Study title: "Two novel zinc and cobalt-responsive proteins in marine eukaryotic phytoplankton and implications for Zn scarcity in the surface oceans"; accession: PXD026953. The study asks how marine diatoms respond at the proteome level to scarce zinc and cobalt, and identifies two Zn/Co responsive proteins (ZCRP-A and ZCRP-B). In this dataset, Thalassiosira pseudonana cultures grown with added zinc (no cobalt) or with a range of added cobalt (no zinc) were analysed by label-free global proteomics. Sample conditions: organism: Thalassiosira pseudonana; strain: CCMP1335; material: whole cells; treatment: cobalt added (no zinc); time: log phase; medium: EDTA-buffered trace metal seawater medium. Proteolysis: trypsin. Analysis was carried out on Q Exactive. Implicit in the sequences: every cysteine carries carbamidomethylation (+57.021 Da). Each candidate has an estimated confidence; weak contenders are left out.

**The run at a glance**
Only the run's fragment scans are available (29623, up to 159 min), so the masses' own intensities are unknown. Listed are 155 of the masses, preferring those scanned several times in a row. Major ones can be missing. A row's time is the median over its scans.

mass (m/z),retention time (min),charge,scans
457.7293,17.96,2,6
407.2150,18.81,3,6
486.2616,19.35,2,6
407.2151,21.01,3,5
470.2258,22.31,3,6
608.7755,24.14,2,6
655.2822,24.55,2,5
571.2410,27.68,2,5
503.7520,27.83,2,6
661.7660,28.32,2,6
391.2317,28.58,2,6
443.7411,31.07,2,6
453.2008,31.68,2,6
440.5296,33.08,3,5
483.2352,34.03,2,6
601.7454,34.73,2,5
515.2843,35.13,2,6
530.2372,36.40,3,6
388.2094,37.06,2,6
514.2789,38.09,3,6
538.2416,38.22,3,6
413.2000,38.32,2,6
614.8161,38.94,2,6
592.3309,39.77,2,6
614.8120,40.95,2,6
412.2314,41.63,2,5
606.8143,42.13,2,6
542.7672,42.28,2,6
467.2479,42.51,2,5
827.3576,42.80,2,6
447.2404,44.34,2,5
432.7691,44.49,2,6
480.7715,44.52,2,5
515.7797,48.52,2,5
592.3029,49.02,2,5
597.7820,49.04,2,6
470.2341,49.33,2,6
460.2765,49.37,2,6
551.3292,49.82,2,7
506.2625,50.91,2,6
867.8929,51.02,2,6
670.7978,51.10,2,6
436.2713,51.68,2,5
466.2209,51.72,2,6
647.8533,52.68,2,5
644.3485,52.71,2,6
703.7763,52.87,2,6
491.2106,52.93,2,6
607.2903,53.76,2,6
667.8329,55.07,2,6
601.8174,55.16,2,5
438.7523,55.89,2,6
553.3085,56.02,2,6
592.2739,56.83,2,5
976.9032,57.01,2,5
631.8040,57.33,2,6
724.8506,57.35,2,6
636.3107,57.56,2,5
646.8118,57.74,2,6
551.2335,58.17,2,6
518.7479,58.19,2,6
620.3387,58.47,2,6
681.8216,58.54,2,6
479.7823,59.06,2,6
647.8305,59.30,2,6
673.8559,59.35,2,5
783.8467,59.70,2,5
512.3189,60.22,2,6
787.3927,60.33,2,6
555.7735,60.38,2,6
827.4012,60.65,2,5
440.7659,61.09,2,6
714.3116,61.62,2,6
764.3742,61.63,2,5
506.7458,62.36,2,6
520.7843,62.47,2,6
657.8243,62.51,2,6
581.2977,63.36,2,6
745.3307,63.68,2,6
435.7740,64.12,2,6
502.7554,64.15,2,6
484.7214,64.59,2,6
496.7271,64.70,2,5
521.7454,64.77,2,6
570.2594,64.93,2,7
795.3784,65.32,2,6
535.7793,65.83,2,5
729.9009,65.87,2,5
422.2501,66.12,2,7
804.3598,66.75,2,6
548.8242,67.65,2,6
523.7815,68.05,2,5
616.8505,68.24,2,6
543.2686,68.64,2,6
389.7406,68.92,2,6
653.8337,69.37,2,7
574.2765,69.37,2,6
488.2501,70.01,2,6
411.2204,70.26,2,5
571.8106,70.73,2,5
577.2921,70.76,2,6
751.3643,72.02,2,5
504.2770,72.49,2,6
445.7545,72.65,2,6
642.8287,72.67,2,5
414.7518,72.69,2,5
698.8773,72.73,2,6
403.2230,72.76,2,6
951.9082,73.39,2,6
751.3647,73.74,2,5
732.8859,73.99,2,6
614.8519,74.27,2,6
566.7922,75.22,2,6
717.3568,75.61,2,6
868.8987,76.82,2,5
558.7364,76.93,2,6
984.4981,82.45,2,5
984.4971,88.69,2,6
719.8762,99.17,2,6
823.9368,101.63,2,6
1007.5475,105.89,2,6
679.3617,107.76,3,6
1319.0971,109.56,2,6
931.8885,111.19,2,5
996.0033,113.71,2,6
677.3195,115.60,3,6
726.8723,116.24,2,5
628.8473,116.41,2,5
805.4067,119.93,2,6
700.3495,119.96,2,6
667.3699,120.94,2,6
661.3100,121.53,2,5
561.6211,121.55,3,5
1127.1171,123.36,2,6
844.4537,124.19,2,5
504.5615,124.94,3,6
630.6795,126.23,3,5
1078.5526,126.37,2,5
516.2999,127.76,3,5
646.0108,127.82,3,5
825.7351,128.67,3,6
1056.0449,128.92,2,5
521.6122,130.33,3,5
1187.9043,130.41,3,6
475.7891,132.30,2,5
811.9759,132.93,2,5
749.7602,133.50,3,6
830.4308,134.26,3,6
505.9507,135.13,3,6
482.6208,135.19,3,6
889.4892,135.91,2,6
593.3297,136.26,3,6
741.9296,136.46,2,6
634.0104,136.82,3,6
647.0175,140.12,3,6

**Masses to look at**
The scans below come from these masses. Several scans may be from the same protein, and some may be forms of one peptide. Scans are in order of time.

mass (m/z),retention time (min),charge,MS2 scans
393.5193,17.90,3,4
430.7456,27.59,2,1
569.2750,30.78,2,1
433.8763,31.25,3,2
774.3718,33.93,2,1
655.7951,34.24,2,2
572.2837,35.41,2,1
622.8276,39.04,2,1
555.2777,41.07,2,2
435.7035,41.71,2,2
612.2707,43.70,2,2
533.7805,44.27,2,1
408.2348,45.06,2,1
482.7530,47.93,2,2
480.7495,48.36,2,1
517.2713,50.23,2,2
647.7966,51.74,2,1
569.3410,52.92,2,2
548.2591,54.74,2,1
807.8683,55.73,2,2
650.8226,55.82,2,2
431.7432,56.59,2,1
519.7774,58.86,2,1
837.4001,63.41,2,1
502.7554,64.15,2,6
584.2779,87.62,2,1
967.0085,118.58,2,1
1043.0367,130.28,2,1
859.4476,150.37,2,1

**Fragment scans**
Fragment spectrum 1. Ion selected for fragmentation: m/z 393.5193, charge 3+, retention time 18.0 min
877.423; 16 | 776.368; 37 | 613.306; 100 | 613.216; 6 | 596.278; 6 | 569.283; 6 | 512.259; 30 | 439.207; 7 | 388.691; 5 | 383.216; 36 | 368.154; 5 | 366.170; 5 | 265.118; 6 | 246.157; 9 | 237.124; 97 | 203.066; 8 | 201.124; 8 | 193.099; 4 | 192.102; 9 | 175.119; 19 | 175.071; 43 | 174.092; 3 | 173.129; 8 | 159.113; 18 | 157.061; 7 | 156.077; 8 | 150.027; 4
Peptide candidates: {"DSVTYTEHAR": 0.99}
From: Histone H4 (H4_2, B5YMD7, Thalassiosira pseudonana)
Ions assigned: y5+ at 613.306 | int(TY-CO) at 237.124 | a2+ at 175.071 | y6+ at 776.368 | y3+ at 383.216 | y4+ at 512.259 | y1+ at 175.119 | y7+ at 877.423 | y2+ at 246.157 | int(VT) at 201.124 | b2+ at 203.066 | int(VT-CO) at 173.129 | y7++ at 439.207 | y5-NH3+ at 596.278 | int(TY) at 265.118 | int(TYT) at 366.170 | int(TEH) at 368.154 | y6++ at 388.691

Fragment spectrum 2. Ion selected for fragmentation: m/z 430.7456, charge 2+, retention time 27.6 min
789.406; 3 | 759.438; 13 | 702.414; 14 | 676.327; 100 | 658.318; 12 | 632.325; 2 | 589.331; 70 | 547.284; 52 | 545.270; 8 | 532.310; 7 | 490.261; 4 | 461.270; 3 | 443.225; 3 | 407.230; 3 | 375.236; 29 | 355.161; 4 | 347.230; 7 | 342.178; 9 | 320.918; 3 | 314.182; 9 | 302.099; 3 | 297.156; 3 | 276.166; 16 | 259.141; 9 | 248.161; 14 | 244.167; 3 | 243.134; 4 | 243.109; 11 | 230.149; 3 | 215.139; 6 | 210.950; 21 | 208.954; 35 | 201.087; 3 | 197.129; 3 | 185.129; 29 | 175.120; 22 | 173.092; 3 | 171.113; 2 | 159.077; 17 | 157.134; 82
Peptide candidates: {"TGIGANVTK": 0.99}
From: Metallo-beta-lactamase domain-containing protein (THAPSDRAFT_30659, B8CFH4, Thalassiosira pseudonana)
Ions assigned: y6+ at 589.331 | b2+ at 159.077 | y2+ at 248.161 | y7+ at 702.414 | y8+ at 759.438 | int(GAN) at 243.109 | int(GANV) at 342.178 | y5+ at 532.310 | y3+ at 347.230 | a3+ at 244.167 | y4+ at 461.270 | y2-H2O+ at 230.149

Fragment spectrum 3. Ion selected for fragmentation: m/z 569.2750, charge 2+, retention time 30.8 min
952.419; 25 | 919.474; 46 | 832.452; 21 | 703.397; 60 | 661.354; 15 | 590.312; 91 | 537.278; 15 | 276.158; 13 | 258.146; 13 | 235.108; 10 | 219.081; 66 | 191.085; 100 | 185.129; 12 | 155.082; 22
Peptide candidates: {"M(ox)ASELGGTVEK": 0.99}
From: Uncharacterized protein (THAPSDRAFT_3323, B8BXG6, Thalassiosira pseudonana)
Ions assigned: a2+ at 191.085 | y6+ at 590.312 | b2+ at 219.081 | y7+ at 703.397 | y9+ at 919.474 | b2-CH4SO+ at 155.082 | y8+ at 832.452 | prec-CH4SO++ at 537.278 | y2-H2O+ at 258.146 | y2+ at 276.158

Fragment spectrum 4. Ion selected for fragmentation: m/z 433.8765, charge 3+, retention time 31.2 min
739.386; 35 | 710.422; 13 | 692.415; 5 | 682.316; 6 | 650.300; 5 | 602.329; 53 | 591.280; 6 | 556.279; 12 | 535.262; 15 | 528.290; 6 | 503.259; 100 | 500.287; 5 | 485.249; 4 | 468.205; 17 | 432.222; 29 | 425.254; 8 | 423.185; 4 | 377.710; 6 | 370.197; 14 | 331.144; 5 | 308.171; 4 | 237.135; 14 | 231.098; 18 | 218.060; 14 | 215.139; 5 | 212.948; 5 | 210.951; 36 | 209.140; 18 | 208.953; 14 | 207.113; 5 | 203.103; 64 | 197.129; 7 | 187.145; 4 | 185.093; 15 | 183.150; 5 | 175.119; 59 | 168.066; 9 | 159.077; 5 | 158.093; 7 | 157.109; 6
Peptide candidates: {"TECGIHVAGAER": 0.99}
From: Phosphoadenosine-phosphosulphate reductase (THAPSDRAFT_24887, B8CCL3, Thalassiosira pseudonana)
Ions assigned: y5+ at 503.259 | a2+ at 203.103 | y1+ at 175.119 | y6+ at 602.329 | y7+ at 739.386 | y4+ at 432.222 | int(HV-CO) at 209.140 | b2+ at 231.098 | int(CGIH) at 468.205 | y10++ at 535.262 | int(CG) at 218.060 | int(HV) at 237.135 | y7++ at 370.197 | y1-NH3+ at 158.093 | y1-H2O+ at 157.109 | int(CGI) at 331.144 | y5-H2O+ at 485.249 | int(GIH) at 308.171

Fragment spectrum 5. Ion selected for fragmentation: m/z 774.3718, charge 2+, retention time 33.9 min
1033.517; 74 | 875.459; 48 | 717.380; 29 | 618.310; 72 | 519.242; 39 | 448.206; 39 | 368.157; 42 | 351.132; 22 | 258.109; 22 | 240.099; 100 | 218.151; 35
Peptide candidates: {"EQQQSASAVVADDAK selected as M+1": 0.99}
From: Uncharacterized protein (THAPSDRAFT_11789, B8CFJ8, Thalassiosira pseudonana)
Ions assigned: b2-H2O+ at 240.099 | y11+ at 1033.517 | y6+ at 618.310 | b3-H2O+ at 368.157 | y5+ at 519.242 | y4+ at 448.206 | y2+ at 218.151 | y7+ at 717.380 | b2+ at 258.109

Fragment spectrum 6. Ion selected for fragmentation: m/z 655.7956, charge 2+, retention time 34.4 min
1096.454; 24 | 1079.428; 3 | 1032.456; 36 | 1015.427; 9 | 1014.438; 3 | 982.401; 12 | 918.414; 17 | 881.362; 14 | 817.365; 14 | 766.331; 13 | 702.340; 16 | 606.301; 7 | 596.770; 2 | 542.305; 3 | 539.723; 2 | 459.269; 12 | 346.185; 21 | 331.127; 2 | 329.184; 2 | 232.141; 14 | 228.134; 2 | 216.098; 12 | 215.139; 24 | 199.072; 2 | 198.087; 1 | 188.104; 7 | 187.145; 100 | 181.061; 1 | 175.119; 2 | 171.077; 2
Peptide candidates: {"TLNTDCM(ox)INGR": 0.99}
From: Phosphoadenosine-phosphosulphate reductase (THAPSDRAFT_24887, B8CCL3, Thalassiosira pseudonana)
Ions assigned: a2+ at 187.145 | y9-CH4SO+ at 1032.456 | b2+ at 215.139 | y9+ at 1096.454 | y3+ at 346.185 | y8-CH4SO+ at 918.414 | y6-CH4SO+ at 702.340 | y7-CH4SO+ at 817.365 | y2+ at 232.141 | y7+ at 881.362 | y6+ at 766.331 | int(NT) at 216.098 | y4+ at 459.269 | y8+ at 982.401 | y5+ at 606.301 | int(NT-CO) at 188.104 | y9-NH3+ at 1079.428 | y5-CH4SO+ at 542.305 | y1+ at 175.119 | b3+ at 329.184 | int(LN) at 228.134 | int(NTD) at 331.127 | y9-H2O++ at 539.723 | int(NT-H2O) at 198.087

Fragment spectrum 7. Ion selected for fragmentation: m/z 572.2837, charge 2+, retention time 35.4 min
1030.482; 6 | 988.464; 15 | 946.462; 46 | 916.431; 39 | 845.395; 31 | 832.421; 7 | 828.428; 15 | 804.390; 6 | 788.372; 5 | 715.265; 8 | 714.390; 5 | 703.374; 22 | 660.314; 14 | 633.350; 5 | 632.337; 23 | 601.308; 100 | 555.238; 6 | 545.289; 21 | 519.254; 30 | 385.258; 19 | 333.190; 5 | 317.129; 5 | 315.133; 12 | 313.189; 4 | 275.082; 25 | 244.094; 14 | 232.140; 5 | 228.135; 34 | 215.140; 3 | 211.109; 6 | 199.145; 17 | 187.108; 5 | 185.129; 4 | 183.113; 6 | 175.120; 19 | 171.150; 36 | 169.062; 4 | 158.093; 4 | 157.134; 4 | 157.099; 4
Peptide candidates: {"LNAGQDCPIR": 0.99}
From: Aminopeptidase (THAPS_269937, B5YLN3, Thalassiosira pseudonana)
Ions assigned: y8+ at 916.431 | b2+ at 228.135 | y7+ at 845.395 | y4+ at 545.289 | y3+ at 385.258 | y1+ at 175.120 | y5+ at 660.314 | y9+ at 1030.482 | b2-NH3+ at 211.109 | y6+ at 788.372 | y1-NH3+ at 158.093

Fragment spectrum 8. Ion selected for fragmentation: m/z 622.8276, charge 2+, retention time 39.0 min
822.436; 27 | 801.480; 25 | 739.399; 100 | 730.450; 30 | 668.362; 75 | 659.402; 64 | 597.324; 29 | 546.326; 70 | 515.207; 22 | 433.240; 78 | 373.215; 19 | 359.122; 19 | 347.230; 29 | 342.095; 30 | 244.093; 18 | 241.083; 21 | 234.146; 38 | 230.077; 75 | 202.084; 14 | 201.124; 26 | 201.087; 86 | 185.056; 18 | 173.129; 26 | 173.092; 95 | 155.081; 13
Peptide candidates: {"AEENAAIISAQK": 0.99}
From: RNA helicase (THAPSDRAFT_31037, B8BR52, Thalassiosira pseudonana)
Ions assigned: a2+ at 173.092 | b2+ at 201.087 | y4+ at 433.240 | y5+ at 546.326 | y6+ at 659.402 | y7+ at 730.450 | int(IS-CO) at 173.129 | int(IS) at 201.124 | y8+ at 801.480 | b5+ at 515.207 | int(EN) at 244.093
Looks chimeric with: DNEM(ox)AASYISK, charge 2, m/z 622.78; its peaks: b2+ at 230.077 | y2+ at 234.146 | y3+ at 347.230 | b3+ at 359.122 | y5+ at 597.324 | y6+ at 668.362 | y7+ at 739.399

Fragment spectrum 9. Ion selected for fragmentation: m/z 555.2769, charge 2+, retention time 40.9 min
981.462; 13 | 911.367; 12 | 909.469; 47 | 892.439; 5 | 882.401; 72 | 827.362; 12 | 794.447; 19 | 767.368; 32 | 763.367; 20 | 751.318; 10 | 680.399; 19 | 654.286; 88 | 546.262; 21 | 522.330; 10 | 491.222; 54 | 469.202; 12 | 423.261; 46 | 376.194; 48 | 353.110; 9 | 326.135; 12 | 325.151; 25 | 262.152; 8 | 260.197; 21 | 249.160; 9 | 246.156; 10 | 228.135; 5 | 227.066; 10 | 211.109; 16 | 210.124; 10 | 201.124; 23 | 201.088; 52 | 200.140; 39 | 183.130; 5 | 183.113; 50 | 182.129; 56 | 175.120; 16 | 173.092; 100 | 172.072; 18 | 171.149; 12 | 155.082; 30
Peptide candidates: {"AEDNGTVYLK": 0.99}
From: Metallo-beta-lactamase domain-containing protein (THAPSDRAFT_30659, B8CFH4, Thalassiosira pseudonana)
Ions assigned: a2+ at 173.092 | b2+ at 201.088 | y8+ at 909.469 | y3+ at 423.261 | y2+ at 260.197 | y6+ at 680.399 | y7+ at 794.447 | y4+ at 522.330 | y8-NH3+ at 892.439
Looks chimeric with: QVDLYDNSR, charge 2, m/z 555.26; its peaks: y1+ at 175.120 | b2+ at 228.135 | y2+ at 262.152 | y3+ at 376.194 | y4+ at 491.222 | y5+ at 654.286 | y6+ at 767.368 | y7+ at 882.401 | y8+ at 981.462

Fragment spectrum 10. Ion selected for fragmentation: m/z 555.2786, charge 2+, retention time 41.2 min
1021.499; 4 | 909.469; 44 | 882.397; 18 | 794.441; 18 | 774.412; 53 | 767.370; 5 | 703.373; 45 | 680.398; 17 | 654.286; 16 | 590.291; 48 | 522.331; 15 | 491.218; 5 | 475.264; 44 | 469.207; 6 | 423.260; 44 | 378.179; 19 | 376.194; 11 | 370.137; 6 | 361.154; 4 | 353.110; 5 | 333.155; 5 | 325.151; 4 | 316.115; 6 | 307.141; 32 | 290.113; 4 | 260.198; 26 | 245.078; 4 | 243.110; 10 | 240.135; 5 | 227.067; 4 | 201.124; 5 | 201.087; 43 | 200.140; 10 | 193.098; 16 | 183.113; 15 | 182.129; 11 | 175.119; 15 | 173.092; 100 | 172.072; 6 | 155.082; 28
Same precursor as scan 9 and at about the same time. The peaks in common include scan 9's b2+, y2+, y3+, y4+, y6+, y7+ and y8+.
Peptide candidates: {"AEDNGTVYLK": 0.99}
From: Metallo-beta-lactamase domain-containing protein (THAPSDRAFT_30659, B8CFH4, Thalassiosira pseudonana)
Ions assigned: a2+ at 173.092 | y3+ at 423.260 | y8+ at 909.469 | b2+ at 201.087 | y2+ at 260.198 | y7+ at 794.441 | y6+ at 680.398 | y4+ at 522.331 | int(TV-H2O) at 183.113 | b3+ at 316.115 | int(NG) at 172.072 | int(TV) at 201.124 | int(ED-H2O) at 227.067 | int(ED) at 245.078
Looks chimeric with: QVDLYDNSR, charge 2, m/z 555.26; its peaks: y1+ at 175.119 | y3+ at 376.194 | y4+ at 491.218 | y5+ at 654.286 | y6+ at 767.370 | y7+ at 882.397

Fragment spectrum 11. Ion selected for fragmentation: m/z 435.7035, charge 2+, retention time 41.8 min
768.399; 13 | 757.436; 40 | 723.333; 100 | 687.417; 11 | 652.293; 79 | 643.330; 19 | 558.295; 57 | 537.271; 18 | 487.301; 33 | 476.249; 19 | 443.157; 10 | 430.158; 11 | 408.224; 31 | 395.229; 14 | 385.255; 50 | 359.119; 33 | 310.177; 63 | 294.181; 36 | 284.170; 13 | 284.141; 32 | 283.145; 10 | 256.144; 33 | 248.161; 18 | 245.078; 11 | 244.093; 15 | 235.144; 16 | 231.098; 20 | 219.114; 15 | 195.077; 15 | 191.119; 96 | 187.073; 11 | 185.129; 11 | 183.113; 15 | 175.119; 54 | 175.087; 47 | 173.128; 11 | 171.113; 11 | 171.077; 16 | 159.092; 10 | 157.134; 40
Peptide candidates: {"FADENFK": 0.85}
From: peptidylprolyl isomerase (THAPSDRAFT_31535, B8BR35, Thalassiosira pseudonana)
Ions assigned: y6+ at 723.333 | a2+ at 191.119 | y5+ at 652.293 | y2+ at 294.181 | int(DEN) at 359.119 | y3+ at 408.224 | y4+ at 537.271 | b2+ at 219.114 | int(ADEN) at 430.158

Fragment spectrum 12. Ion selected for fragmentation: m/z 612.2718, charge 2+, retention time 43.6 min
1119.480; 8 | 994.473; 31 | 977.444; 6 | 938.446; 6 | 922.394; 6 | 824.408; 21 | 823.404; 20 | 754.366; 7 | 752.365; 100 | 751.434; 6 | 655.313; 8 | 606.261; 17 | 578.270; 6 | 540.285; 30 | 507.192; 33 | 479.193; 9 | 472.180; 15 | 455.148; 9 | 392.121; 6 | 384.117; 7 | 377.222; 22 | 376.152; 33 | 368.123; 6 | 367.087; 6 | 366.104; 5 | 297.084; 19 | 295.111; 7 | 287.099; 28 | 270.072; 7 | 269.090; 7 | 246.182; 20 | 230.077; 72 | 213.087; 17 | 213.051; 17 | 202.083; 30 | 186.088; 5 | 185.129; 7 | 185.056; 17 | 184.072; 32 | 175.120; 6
Peptide candidates: {"NDGNAPDYMVK": 0.99}
From: Uncharacterized protein (THAPSDRAFT_bd1799, B8LE67, Thalassiosira pseudonana)
Ions assigned: y6+ at 752.365 | b2+ at 230.077 | int(PDYM) at 507.192 | int(PDY) at 376.152 | y9+ at 994.473 | a2+ at 202.083 | y4+ at 540.285 | b3+ at 287.099 | y3+ at 377.222 | y7+ M+1 at 824.408 | y2+ at 246.182 | y7+ at 823.404 | int(PDYMV) at 606.261 | b2-NH3+ at 213.051 | int(PD) at 213.087 | b5+ at 472.180 | b5-NH3+ at 455.148 | y5+ at 655.313 | b3-NH3+ at 270.072 | b4-NH3+ at 384.117 | b3-H2O+ at 269.090 | int(YM) at 295.111 | y9-NH3+ at 977.444 | int(NA) at 186.088

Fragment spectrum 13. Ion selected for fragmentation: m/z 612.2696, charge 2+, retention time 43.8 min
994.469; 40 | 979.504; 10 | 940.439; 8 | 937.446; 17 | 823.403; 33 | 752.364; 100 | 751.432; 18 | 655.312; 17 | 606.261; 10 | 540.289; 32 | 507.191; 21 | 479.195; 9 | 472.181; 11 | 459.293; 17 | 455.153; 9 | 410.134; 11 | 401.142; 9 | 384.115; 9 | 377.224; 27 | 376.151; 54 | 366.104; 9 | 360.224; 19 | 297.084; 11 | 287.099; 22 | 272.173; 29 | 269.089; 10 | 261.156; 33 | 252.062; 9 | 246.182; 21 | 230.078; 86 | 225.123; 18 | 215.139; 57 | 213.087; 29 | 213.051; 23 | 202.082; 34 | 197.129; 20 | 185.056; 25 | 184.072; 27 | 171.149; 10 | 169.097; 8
The same precursor as scan 12 and at about the same time. Recurring here: scan 12's b5+, y2+, y3+, y4+, y5+, y6+, y7+ and y9+.
Peptide candidates: {"NDGNAPDYMVK": 0.99}
From: Uncharacterized protein (THAPSDRAFT_bd1799, B8LE67, Thalassiosira pseudonana)
Ions assigned: y6+ at 752.364 | b2+ at 230.078 | int(PDY) at 376.151 | y9+ at 994.469 | a2+ at 202.082 | y7+ at 823.403 | y4+ at 540.289 | int(PD) at 213.087 | y3+ at 377.224 | b2-NH3+ at 213.051 | b3+ at 287.099 | int(PDYM) at 507.191 | y2+ at 246.182 | y5+ at 655.312 | y8+ at 937.446 | b5+ at 472.181 | b3-H2O+ at 269.089 | int(PDYMV) at 606.261 | b5-NH3+ at 455.153 | b4-NH3+ at 384.115 | b4+ at 401.142 | int(AP) at 169.097

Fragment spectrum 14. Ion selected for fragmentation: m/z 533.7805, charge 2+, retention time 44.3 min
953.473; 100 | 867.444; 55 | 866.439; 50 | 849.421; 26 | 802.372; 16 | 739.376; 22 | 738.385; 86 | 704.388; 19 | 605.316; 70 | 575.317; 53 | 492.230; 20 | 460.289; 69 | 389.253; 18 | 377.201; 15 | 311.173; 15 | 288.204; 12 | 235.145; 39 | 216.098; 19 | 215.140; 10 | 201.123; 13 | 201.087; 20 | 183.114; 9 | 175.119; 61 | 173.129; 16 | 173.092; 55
Peptide candidates: {"ISQYDATLR": 0.99}
From: Nucleoporin NSP1-like C-terminal domain-containing protein (THAPSDRAFT_5225, B8C2B6, Thalassiosira pseudonana)
Ions assigned: y8+ at 953.473 | y6+ at 738.385 | y4+ at 460.289 | y1+ at 175.119 | y7+ M+1 at 867.444 | int(AT) at 173.092 | y5+ at 575.317 | y7+ at 866.439 | y7-NH3+ at 849.421 | int(SQ) at 216.098 | y3+ at 389.253 | a2+ at 173.129 | b3-H2O+ at 311.173 | b2+ at 201.123 | y2+ at 288.204 | int(TL) at 215.140 | b2-H2O+ at 183.114

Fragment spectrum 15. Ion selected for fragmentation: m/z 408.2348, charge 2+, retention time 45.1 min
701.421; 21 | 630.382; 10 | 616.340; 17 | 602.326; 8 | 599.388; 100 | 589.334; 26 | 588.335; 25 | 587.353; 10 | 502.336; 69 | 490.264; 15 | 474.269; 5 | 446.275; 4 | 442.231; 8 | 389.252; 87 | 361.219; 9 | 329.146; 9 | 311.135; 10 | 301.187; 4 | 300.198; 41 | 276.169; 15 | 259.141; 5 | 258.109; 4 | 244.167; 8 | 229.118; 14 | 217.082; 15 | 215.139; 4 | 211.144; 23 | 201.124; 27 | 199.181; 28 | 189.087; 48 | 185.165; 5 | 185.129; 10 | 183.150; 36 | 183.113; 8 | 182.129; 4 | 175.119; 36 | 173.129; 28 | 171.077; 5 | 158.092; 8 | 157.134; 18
Peptide candidates: {"DTPLLTR": 0.85}
From: Peptidase S54 rhomboid domain-containing protein (THAPSDRAFT_20582, B8BST0, Thalassiosira pseudonana)
Ions assigned: y5+ at 599.388 | y3+ at 389.252 | y4+ at 502.336 | a2+ at 189.087 | y5++ at 300.198 | y1+ at 175.119 | int(PL-CO) at 183.150 | int(PL) at 211.144 | y2+ at 276.169 | b2+ at 217.082 | y1-NH3+ at 158.092 | y2-NH3+ at 259.141 | int(LT) at 215.139

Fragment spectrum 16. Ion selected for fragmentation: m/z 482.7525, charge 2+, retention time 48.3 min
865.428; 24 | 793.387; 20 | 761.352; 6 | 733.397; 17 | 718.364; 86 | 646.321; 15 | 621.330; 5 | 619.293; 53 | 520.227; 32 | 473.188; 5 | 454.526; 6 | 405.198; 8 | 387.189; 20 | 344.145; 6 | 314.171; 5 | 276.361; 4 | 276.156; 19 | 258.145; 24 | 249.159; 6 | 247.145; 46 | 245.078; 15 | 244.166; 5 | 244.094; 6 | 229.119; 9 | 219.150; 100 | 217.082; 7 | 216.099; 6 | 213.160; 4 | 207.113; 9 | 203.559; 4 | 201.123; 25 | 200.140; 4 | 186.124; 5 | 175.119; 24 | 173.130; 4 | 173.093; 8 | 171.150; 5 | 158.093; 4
Peptide candidates: {"VFVVDEEK": 0.99}
From: CBS domain-containing protein (THAPSDRAFT_5470, B8C302, Thalassiosira pseudonana)
Ions assigned: a2+ at 219.150 | y6+ at 718.364 | y5+ at 619.293 | b2+ at 247.145 | y4+ at 520.227 | y2-H2O+ at 258.145 | y7+ at 865.428 | y3-H2O+ at 387.189 | y2+ at 276.156 | int(DE) at 245.078 | y3+ at 405.198 | int(DE-CO) at 217.082 | int(VDE) at 344.145 | int(VDEE) at 473.188 | int(VVD) at 314.171

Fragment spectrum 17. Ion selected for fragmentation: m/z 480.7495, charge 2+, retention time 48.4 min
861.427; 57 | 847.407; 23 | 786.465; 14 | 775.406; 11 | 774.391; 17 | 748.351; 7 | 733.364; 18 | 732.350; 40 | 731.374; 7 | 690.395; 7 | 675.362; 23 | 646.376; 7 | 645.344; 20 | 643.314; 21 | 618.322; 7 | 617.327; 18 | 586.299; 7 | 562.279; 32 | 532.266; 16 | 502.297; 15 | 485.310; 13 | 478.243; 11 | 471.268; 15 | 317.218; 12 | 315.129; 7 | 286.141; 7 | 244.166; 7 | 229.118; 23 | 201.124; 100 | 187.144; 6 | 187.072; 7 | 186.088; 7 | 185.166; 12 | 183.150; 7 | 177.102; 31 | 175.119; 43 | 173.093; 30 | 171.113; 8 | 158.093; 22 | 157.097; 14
Peptide candidates: {"VGELCNLR": 0.99}
From: phospholipase D (THAPSDRAFT_261844, B8BY84, Thalassiosira pseudonana)
Ions assigned: y7+ at 861.427 | y1+ at 175.119 | y4+ at 562.279 | y5+ at 675.362 | y1-NH3+ at 158.093 | b2+ at 157.097 | b3+ at 286.141

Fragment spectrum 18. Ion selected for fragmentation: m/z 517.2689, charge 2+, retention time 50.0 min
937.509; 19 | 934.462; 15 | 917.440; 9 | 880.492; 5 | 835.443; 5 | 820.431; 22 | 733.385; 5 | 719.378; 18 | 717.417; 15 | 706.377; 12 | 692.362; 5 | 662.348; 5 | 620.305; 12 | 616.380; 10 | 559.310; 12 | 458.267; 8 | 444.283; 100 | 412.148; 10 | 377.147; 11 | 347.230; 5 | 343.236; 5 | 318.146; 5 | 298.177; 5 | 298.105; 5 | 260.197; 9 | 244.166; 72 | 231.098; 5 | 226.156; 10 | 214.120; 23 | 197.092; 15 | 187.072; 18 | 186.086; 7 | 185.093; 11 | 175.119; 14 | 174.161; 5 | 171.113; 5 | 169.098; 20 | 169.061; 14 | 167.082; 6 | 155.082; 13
Peptide candidates: {"VNNFDPSIK": 0.99}
From: phospholipase D (THAPSDRAFT_261844, B8BY84, Thalassiosira pseudonana)
Ions assigned: y4+ at 444.283 | b2+ at 214.120 | y7+ at 820.431 | b2-NH3+ at 197.092 | y8+ at 934.462 | y6+ at 706.377 | y5+ at 559.310 | int(NFD) at 377.147 | y2+ at 260.197 | y8-NH3+ at 917.440 | int(PSI) at 298.177 | y3+ at 347.230

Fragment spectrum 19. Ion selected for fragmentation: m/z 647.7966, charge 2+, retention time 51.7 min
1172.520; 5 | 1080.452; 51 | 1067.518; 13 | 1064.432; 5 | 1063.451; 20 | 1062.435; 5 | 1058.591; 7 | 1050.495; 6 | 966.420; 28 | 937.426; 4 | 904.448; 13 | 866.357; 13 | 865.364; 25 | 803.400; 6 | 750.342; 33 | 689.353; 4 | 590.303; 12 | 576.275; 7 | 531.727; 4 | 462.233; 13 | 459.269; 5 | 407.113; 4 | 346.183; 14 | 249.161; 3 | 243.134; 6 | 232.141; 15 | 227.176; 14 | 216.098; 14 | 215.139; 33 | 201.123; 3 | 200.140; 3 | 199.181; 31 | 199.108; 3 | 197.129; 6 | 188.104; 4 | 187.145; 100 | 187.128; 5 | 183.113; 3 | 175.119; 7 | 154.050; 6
Compared with scan 6, the neutral mass is about 16.00 Da lighter. Recurring here: scan 6's b2+, y1+, y2+, y3+ and y4+. Moved by the same mass: scan 6's y5+ to 590.303, y6+ to 750.342, y7+ to 865.364, y8+ to 966.420, y9+ to 1080.452.
Peptide candidates: {"TLNTDCMINGR": 0.99}
From: Phosphoadenosine-phosphosulphate reductase (THAPSDRAFT_24887, B8CCL3, Thalassiosira pseudonana)
Ions assigned: a2+ at 187.145 | y9+ at 1080.452 | b2+ at 215.139 | y6+ at 750.342 | y8+ at 966.420 | y7+ at 865.364 | b9+ at 1063.451 | y2+ at 232.141 | y3+ at 346.183 | int(NT) at 216.098 | y5+ at 590.303 | y1+ at 175.119 | b2-H2O+ at 197.129 | y4+ at 459.269 | y9-H2O+ at 1062.435 | int(NT-CO) at 188.104 | y9-H2O++ at 531.727

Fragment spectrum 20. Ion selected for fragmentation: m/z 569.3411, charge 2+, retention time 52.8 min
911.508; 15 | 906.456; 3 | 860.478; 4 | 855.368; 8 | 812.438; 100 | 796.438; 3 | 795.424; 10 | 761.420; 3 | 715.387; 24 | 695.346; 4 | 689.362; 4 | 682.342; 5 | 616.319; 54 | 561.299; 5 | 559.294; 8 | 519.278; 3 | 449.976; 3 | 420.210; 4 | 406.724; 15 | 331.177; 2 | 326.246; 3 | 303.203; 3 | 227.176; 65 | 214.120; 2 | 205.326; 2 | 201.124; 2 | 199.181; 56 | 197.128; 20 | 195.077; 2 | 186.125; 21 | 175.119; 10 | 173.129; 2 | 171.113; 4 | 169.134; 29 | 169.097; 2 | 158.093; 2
Peptide candidates: {"IIVPVGGAGAQR": 0.99}
From: Uncharacterized protein (THAPSDRAFT_3323, B8BXG6, Thalassiosira pseudonana)
Ions assigned: y9+ at 812.438 | b2+ at 227.176 | a2+ at 199.181 | y7+ at 616.319 | int(VP-CO) at 169.134 | y8+ at 715.387 | int(VP) at 197.128 | y9++ at 406.724 | y10+ at 911.508 | y1+ at 175.119 | y6+ at 559.294 | b3+ at 326.246 | int(VGG) at 214.120 | y1-NH3+ at 158.093

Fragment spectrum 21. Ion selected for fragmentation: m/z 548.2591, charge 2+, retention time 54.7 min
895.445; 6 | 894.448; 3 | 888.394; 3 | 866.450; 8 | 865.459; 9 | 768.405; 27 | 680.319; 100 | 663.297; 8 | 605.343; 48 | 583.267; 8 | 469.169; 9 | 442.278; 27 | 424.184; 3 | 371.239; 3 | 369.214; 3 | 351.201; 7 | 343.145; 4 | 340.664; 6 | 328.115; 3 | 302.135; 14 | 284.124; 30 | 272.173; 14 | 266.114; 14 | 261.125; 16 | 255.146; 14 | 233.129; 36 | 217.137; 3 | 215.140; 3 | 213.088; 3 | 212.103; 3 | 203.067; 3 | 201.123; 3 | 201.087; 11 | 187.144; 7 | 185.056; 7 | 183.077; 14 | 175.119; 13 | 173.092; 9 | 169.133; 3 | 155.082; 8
Peptide candidates: {"DDPYYAVPR": 0.99}
From: ethanolamine-phosphate cytidylyltransferase (THAPSDRAFT_20823, B8BQX1, Thalassiosira pseudonana)
Ions assigned: y5+ at 605.343 | y6+ at 768.405 | y4+ at 442.278 | y2+ at 272.173 | y2-NH3+ at 255.146 | y1+ at 175.119 | y7+ at 865.459 | y3+ at 371.239 | b3+ at 328.115 | a2+ at 203.067

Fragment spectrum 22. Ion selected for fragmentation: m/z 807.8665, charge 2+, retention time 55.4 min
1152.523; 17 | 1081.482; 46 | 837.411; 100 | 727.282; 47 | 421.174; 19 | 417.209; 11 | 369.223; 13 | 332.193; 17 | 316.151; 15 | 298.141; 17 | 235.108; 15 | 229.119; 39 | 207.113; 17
Peptide candidates: {"IDSFADEPSSAYGQK": 0.90}
From: Nucleolar protein 56 (THAPSDRAFT_31516, B8BS21, Thalassiosira pseudonana)
Ions assigned: y8+ at 837.411 | y10+ at 1081.482 | b2+ at 229.119 | int(DSFA) at 421.174 | y3+ at 332.193 | y11+ at 1152.523 | b3-H2O+ at 298.141 | int(SF-CO) at 207.113 | b3+ at 316.151 | int(SF) at 235.108

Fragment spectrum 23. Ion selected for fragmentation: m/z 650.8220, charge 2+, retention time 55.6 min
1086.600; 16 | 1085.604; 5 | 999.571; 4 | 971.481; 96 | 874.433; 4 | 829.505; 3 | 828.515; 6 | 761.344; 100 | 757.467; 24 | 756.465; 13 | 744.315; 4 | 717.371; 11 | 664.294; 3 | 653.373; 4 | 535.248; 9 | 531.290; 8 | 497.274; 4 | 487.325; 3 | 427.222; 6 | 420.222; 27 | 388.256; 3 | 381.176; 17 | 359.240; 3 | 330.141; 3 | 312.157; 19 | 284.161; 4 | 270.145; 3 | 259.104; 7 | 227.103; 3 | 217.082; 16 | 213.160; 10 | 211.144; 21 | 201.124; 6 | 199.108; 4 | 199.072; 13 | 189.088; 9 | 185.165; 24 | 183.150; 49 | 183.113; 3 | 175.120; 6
Peptide candidates: {"DTIPIPEDGSTR": 0.99}
From: Phosphoadenosine-phosphosulphate reductase (THAPSDRAFT_24887, B8CCL3, Thalassiosira pseudonana)
Ions assigned: y7+ at 761.344 | y9+ at 971.481 | int(IP-CO) at 183.150 | y4+ at 420.222 | int(IP) at 211.144 | b3-H2O+ at 312.157 | y7++ at 381.176 | b2+ at 217.082 | b2-H2O+ at 199.072 | y5+ at 535.248 | a2+ at 189.088 | b4+ at 427.222 | y1+ at 175.120 | y8+ at 874.433 | int(PE-CO) at 199.108 | y7-NH3+ at 744.315 | y6+ at 664.294 | int(PE) at 227.103

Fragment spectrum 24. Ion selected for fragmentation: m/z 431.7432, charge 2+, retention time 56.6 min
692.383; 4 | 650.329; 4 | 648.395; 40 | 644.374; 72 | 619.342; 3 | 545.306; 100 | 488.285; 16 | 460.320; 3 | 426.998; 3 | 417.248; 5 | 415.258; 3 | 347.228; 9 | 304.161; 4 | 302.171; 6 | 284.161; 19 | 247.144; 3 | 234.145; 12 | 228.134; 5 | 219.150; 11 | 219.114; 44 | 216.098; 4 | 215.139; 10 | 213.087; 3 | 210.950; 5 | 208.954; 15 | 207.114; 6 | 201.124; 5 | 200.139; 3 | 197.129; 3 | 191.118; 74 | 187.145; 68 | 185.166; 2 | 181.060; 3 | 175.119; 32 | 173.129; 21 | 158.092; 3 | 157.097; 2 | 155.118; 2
Peptide candidates: {"AFVGALER": 0.99}
From: Uncharacterized protein (THAPSDRAFT_3323, B8BXG6, Thalassiosira pseudonana)
Ions assigned: y5+ at 545.306 | a2+ at 191.118 | y6+ at 644.374 | b2+ at 219.114 | y1+ at 175.119 | y4+ at 488.285 | int(FV-CO) at 219.150 | y3+ at 417.248 | int(VGA) at 228.134 | y2+ at 304.161 | y1-NH3+ at 158.092 | int(FV) at 247.144 | int(VG) at 157.097

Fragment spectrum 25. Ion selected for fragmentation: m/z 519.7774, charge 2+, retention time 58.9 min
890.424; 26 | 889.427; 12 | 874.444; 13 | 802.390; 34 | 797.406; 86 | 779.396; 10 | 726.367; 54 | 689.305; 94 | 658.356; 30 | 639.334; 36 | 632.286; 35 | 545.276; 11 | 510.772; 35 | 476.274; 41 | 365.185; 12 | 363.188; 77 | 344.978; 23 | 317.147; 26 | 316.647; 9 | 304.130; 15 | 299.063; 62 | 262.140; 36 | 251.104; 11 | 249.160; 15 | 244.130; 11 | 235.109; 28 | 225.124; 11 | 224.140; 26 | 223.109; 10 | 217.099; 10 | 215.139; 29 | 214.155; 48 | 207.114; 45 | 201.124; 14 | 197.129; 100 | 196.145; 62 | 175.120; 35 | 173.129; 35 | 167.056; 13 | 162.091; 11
Peptide candidates: {"QLASYLTDK": 0.99}
From: Nucleolar protein 56 (THAPSDRAFT_31516, B8BS21, Thalassiosira pseudonana)
Ions assigned: int(LT-H2O) at 197.129 | y7+ at 797.406 | y3+ at 363.188 | y6+ at 726.367 | a2+ at 214.155 | y4+ at 476.274 | y2+ at 262.140 | y5+ at 639.334 | prec-H2O++ at 510.772 | b6-H2O+ at 658.356 | int(LT) at 215.139 | b2-H2O+ at 224.140 | int(SY) at 251.104 | b5-H2O+ at 545.276 | y2-H2O+ at 244.130 | b2-NH3+ at 225.124 | y7-H2O+ at 779.396 | int(SY-CO) at 223.109
Looks chimeric with: FSLGPCAER, charge 2, m/z 518.75; its peaks: y1+ at 175.120 | b2+ at 235.109 | y5+ at 632.286 | y6+ at 689.305 | y7+ at 802.390 | y8+ at 889.427

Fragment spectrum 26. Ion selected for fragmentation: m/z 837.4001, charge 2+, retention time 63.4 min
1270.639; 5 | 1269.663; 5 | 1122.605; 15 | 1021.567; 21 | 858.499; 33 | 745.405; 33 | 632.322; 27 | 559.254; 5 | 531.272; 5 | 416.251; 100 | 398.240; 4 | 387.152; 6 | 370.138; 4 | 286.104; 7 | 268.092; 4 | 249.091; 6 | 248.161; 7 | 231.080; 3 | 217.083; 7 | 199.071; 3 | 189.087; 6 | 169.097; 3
Peptide candidates: {"DTSTM(ox)TYIITDPATK": 0.99}
From: Metallo-beta-lactamase domain-containing protein (THAPSDRAFT_30659, B8CFH4, Thalassiosira pseudonana)
Ions assigned: y4+ at 416.251 | y8+ at 858.499 | y7+ at 745.405 | y6+ at 632.322 | y9+ at 1021.567 | y10+ at 1122.605 | y2+ at 248.161 | b3-H2O+ at 286.104 | b2+ at 217.083 | int(TM(ox)) at 249.091 | a2+ at 189.087 | b4-H2O+ at 387.152 | y5+ at 531.272 | y11+ at 1269.663 | y4-H2O+ at 398.240 | int(PA) at 169.097 | b2-H2O+ at 199.071 | int(TM(ox)-H2O) at 231.080

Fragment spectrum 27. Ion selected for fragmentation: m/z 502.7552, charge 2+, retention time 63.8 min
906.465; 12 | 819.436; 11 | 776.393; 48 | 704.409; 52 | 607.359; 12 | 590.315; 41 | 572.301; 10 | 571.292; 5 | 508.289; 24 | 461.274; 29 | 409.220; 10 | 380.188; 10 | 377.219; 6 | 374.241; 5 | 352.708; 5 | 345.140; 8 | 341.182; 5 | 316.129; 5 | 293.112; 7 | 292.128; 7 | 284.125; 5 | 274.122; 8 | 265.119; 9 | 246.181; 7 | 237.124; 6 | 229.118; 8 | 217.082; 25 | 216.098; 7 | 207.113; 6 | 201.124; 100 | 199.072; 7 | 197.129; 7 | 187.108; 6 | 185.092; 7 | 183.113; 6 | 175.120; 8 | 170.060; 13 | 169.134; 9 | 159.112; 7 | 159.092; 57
Peptide candidates: {"DLWESGAVK": 0.99}
From: Phosphoadenosine-phosphosulphate reductase (THAPSDRAFT_24887, B8CCL3, Thalassiosira pseudonana)
Ions assigned: a2+ at 201.124 | Imm-W at 159.092 | y7+ at 776.393 | y6+ at 590.315 | y5+ at 461.274 | int(ES) at 217.082 | y7-NH3++ at 380.188 | y6-H2O+ at 572.301 | b2+ at 229.118 | int(ESGA) at 345.140 | int(SGA) at 216.098 | y2+ at 246.181 | int(ES-H2O) at 199.072 | int(WE) at 316.129 | y4+ at 374.241
Looks chimeric with: VSDPVVSFR, charge 2, m/z 503.27; its peaks: y1+ at 175.120 | b2+ at 187.108 | y3+ at 409.220 | y4+ at 508.289 | y5+ at 607.359 | y6+ at 704.409 | y7+ at 819.436 | y8+ at 906.465

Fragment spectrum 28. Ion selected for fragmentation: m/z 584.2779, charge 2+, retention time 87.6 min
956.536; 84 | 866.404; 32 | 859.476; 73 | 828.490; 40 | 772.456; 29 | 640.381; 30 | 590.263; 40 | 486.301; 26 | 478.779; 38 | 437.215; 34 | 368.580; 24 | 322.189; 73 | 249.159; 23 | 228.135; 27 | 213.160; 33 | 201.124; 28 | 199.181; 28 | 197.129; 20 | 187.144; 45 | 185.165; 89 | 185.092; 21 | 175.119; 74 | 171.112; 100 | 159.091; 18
Peptide candidates: no peptide assigned

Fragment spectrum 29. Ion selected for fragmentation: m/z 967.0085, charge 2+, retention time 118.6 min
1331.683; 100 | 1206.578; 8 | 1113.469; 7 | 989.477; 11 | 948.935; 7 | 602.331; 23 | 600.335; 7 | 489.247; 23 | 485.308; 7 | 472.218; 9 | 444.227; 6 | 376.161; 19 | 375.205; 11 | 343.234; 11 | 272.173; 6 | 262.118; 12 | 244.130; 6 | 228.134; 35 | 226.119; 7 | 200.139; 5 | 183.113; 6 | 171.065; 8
Peptide candidates: {"LNFNLPQETLYDAAPVK": 0.90}
From: F-type H-ATPase delta subunit (THAPS_19298, B5YP89, Thalassiosira pseudonana)
Ions assigned: y12+ at 1331.683 | b2+ at 228.134 | b5+ at 602.331 | b4+ at 489.247 | int(NFN) at 376.161 | int(NF) at 262.118 | y3+ at 343.234 | b3+ at 375.205 | b4-NH3+ at 472.218 | int(PQ) at 226.119 | y5+ at 485.308 | y6+ at 600.335 | a2+ at 200.139

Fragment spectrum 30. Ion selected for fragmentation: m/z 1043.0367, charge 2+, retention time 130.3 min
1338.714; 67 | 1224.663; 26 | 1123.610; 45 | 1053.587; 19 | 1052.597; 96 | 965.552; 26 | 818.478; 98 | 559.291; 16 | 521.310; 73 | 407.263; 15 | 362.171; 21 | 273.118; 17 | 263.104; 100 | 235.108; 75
Peptide candidates: {"DFVSANLNTASFPTVNFIK": 0.99}
From: Phosphoadenosine-phosphosulphate reductase (THAPSDRAFT_24887, B8CCL3, Thalassiosira pseudonana)
Ions assigned: b2+ at 263.104 | y7+ at 818.478 | y9+ at 1052.597 | a2+ at 235.108 | y4+ at 521.310 | y12+ at 1338.714 | y10+ at 1123.610 | y8+ at 965.552 | y11+ at 1224.663 | b3+ at 362.171 | int(SAN) at 273.118 | int(PTVNF) at 559.291 | y3+ at 407.263

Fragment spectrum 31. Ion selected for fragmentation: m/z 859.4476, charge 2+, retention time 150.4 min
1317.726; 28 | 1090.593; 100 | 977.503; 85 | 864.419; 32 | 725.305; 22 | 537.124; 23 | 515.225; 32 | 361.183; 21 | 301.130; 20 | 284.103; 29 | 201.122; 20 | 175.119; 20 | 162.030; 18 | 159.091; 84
Peptide candidates: {"DVWNILLQLFDEGR": 0.99}
From: Member of the clp superfamily, large regulatory subunit (clpA, B5YLI2, Thalassiosira pseudonana)
Ions assigned: y9+ at 1090.593 | y8+ at 977.503 | Imm-W at 159.091 | b4+ at 515.225 | y7+ at 864.419 | y11+ at 1317.726 | y3+ at 361.183 | int(WN) at 301.130 | y1+ at 175.119

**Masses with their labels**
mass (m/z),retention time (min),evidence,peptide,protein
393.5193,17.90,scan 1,DSVTYTEHAR,Histone H4 (B5YMD7)
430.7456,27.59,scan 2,TGIGANVTK,Metallo-beta-lactamase domain-containing protein (B8CFH4)
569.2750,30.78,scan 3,M(ox)ASELGGTVEK,Uncharacterized protein (B8BXG6)
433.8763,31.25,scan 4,TECGIHVAGAER,Phosphoadenosine-phosphosulphate reductase (B8CCL3)
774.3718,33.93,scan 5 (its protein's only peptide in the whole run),EQQQSASAVVADDAK selected as M+1,Uncharacterized protein (B8CFJ8) (rests on one peptide)
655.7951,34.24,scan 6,TLNTDCM(ox)INGR,Phosphoadenosine-phosphosulphate reductase (B8CCL3)
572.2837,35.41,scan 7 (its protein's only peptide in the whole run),LNAGQDCPIR,Aminopeptidase (B5YLN3) (rests on one peptide)
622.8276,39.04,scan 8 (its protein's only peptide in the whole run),AEENAAIISAQK,RNA helicase (B8BR52) (rests on one peptide)
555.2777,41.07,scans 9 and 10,AEDNGTVYLK,Metallo-beta-lactamase domain-containing protein (B8CFH4)
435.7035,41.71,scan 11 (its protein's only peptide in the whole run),FADENFK,peptidylprolyl isomerase (B8BR35) (rests on one peptide)
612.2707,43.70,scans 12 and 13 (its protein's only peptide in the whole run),NDGNAPDYMVK,Uncharacterized protein (B8LE67) (rests on one peptide)
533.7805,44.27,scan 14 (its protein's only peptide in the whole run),ISQYDATLR,Nucleoporin NSP1-like C-terminal domain-containing protein (B8C2B6) (rests on one peptide)
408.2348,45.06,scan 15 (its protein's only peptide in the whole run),DTPLLTR,Peptidase S54 rhomboid domain-containing protein (B8BST0) (rests on one peptide)
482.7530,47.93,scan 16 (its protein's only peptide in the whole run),VFVVDEEK,CBS domain-containing protein (B8C302) (rests on one peptide)
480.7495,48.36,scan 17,VGELCNLR,phospholipase D (B8BY84)
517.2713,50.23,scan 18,VNNFDPSIK,phospholipase D (B8BY84)
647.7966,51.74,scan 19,TLNTDCMINGR,Phosphoadenosine-phosphosulphate reductase (B8CCL3)
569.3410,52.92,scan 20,IIVPVGGAGAQR,Uncharacterized protein (B8BXG6)
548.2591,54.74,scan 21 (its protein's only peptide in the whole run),DDPYYAVPR,ethanolamine-phosphate cytidylyltransferase (B8BQX1) (rests on one peptide)
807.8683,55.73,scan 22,IDSFADEPSSAYGQK,Nucleolar protein 56 (B8BS21)
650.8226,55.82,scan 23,DTIPIPEDGSTR,Phosphoadenosine-phosphosulphate reductase (B8CCL3)
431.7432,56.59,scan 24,AFVGALER,Uncharacterized protein (B8BXG6)
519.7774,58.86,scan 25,QLASYLTDK,Nucleolar protein 56 (B8BS21)
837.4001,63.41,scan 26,DTSTM(ox)TYIITDPATK,Metallo-beta-lactamase domain-containing protein (B8CFH4)
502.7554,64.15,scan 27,DLWESGAVK,Phosphoadenosine-phosphosulphate reductase (B8CCL3)
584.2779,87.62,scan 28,unassigned,-
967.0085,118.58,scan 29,LNFNLPQETLYDAAPVK,F-type H-ATPase delta subunit (B5YP89)
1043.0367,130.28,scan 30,DFVSANLNTASFPTVNFIK,Phosphoadenosine-phosphosulphate reductase (B8CCL3)
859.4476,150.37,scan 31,DVWNILLQLFDEGR,clpA

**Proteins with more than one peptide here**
- Scans 2, 9, 10 and 26: 3 peptides of Metallo-beta-lactamase domain-containing protein (THAPSDRAFT_30659, B8CFH4, Thalassiosira pseudonana). These scans cover residues 12-26, 91-99 and 274-283 of its 293 residues.
- Scans 3, 20 and 24: 3 peptides of Uncharacterized protein (THAPSDRAFT_3323, B8BXG6, Thalassiosira pseudonana). These scans cover residues 226-236, 367-378 and 412-419 of its 506 residues.
- Scans 4, 6, 19, 23, 27 and 30: 5 peptides of Phosphoadenosine-phosphosulphate reductase (THAPSDRAFT_24887, B8CCL3, Thalassiosira pseudonana). These scans cover residues 191-201, 265-276, 312-323, 328-336 and 394-412 of its 438 residues.
- Scans 17 and 18: 2 peptides of phospholipase D (THAPSDRAFT_261844, B8BY84, Thalassiosira pseudonana). These scans cover residues 413-420 and 448-456 of its 767 residues.
- Scans 22 and 25: 2 peptides of Nucleolar protein 56 (THAPSDRAFT_31516, B8BS21, Thalassiosira pseudonana). These scans cover residues 311-319 and 413-427 of its 530 residues.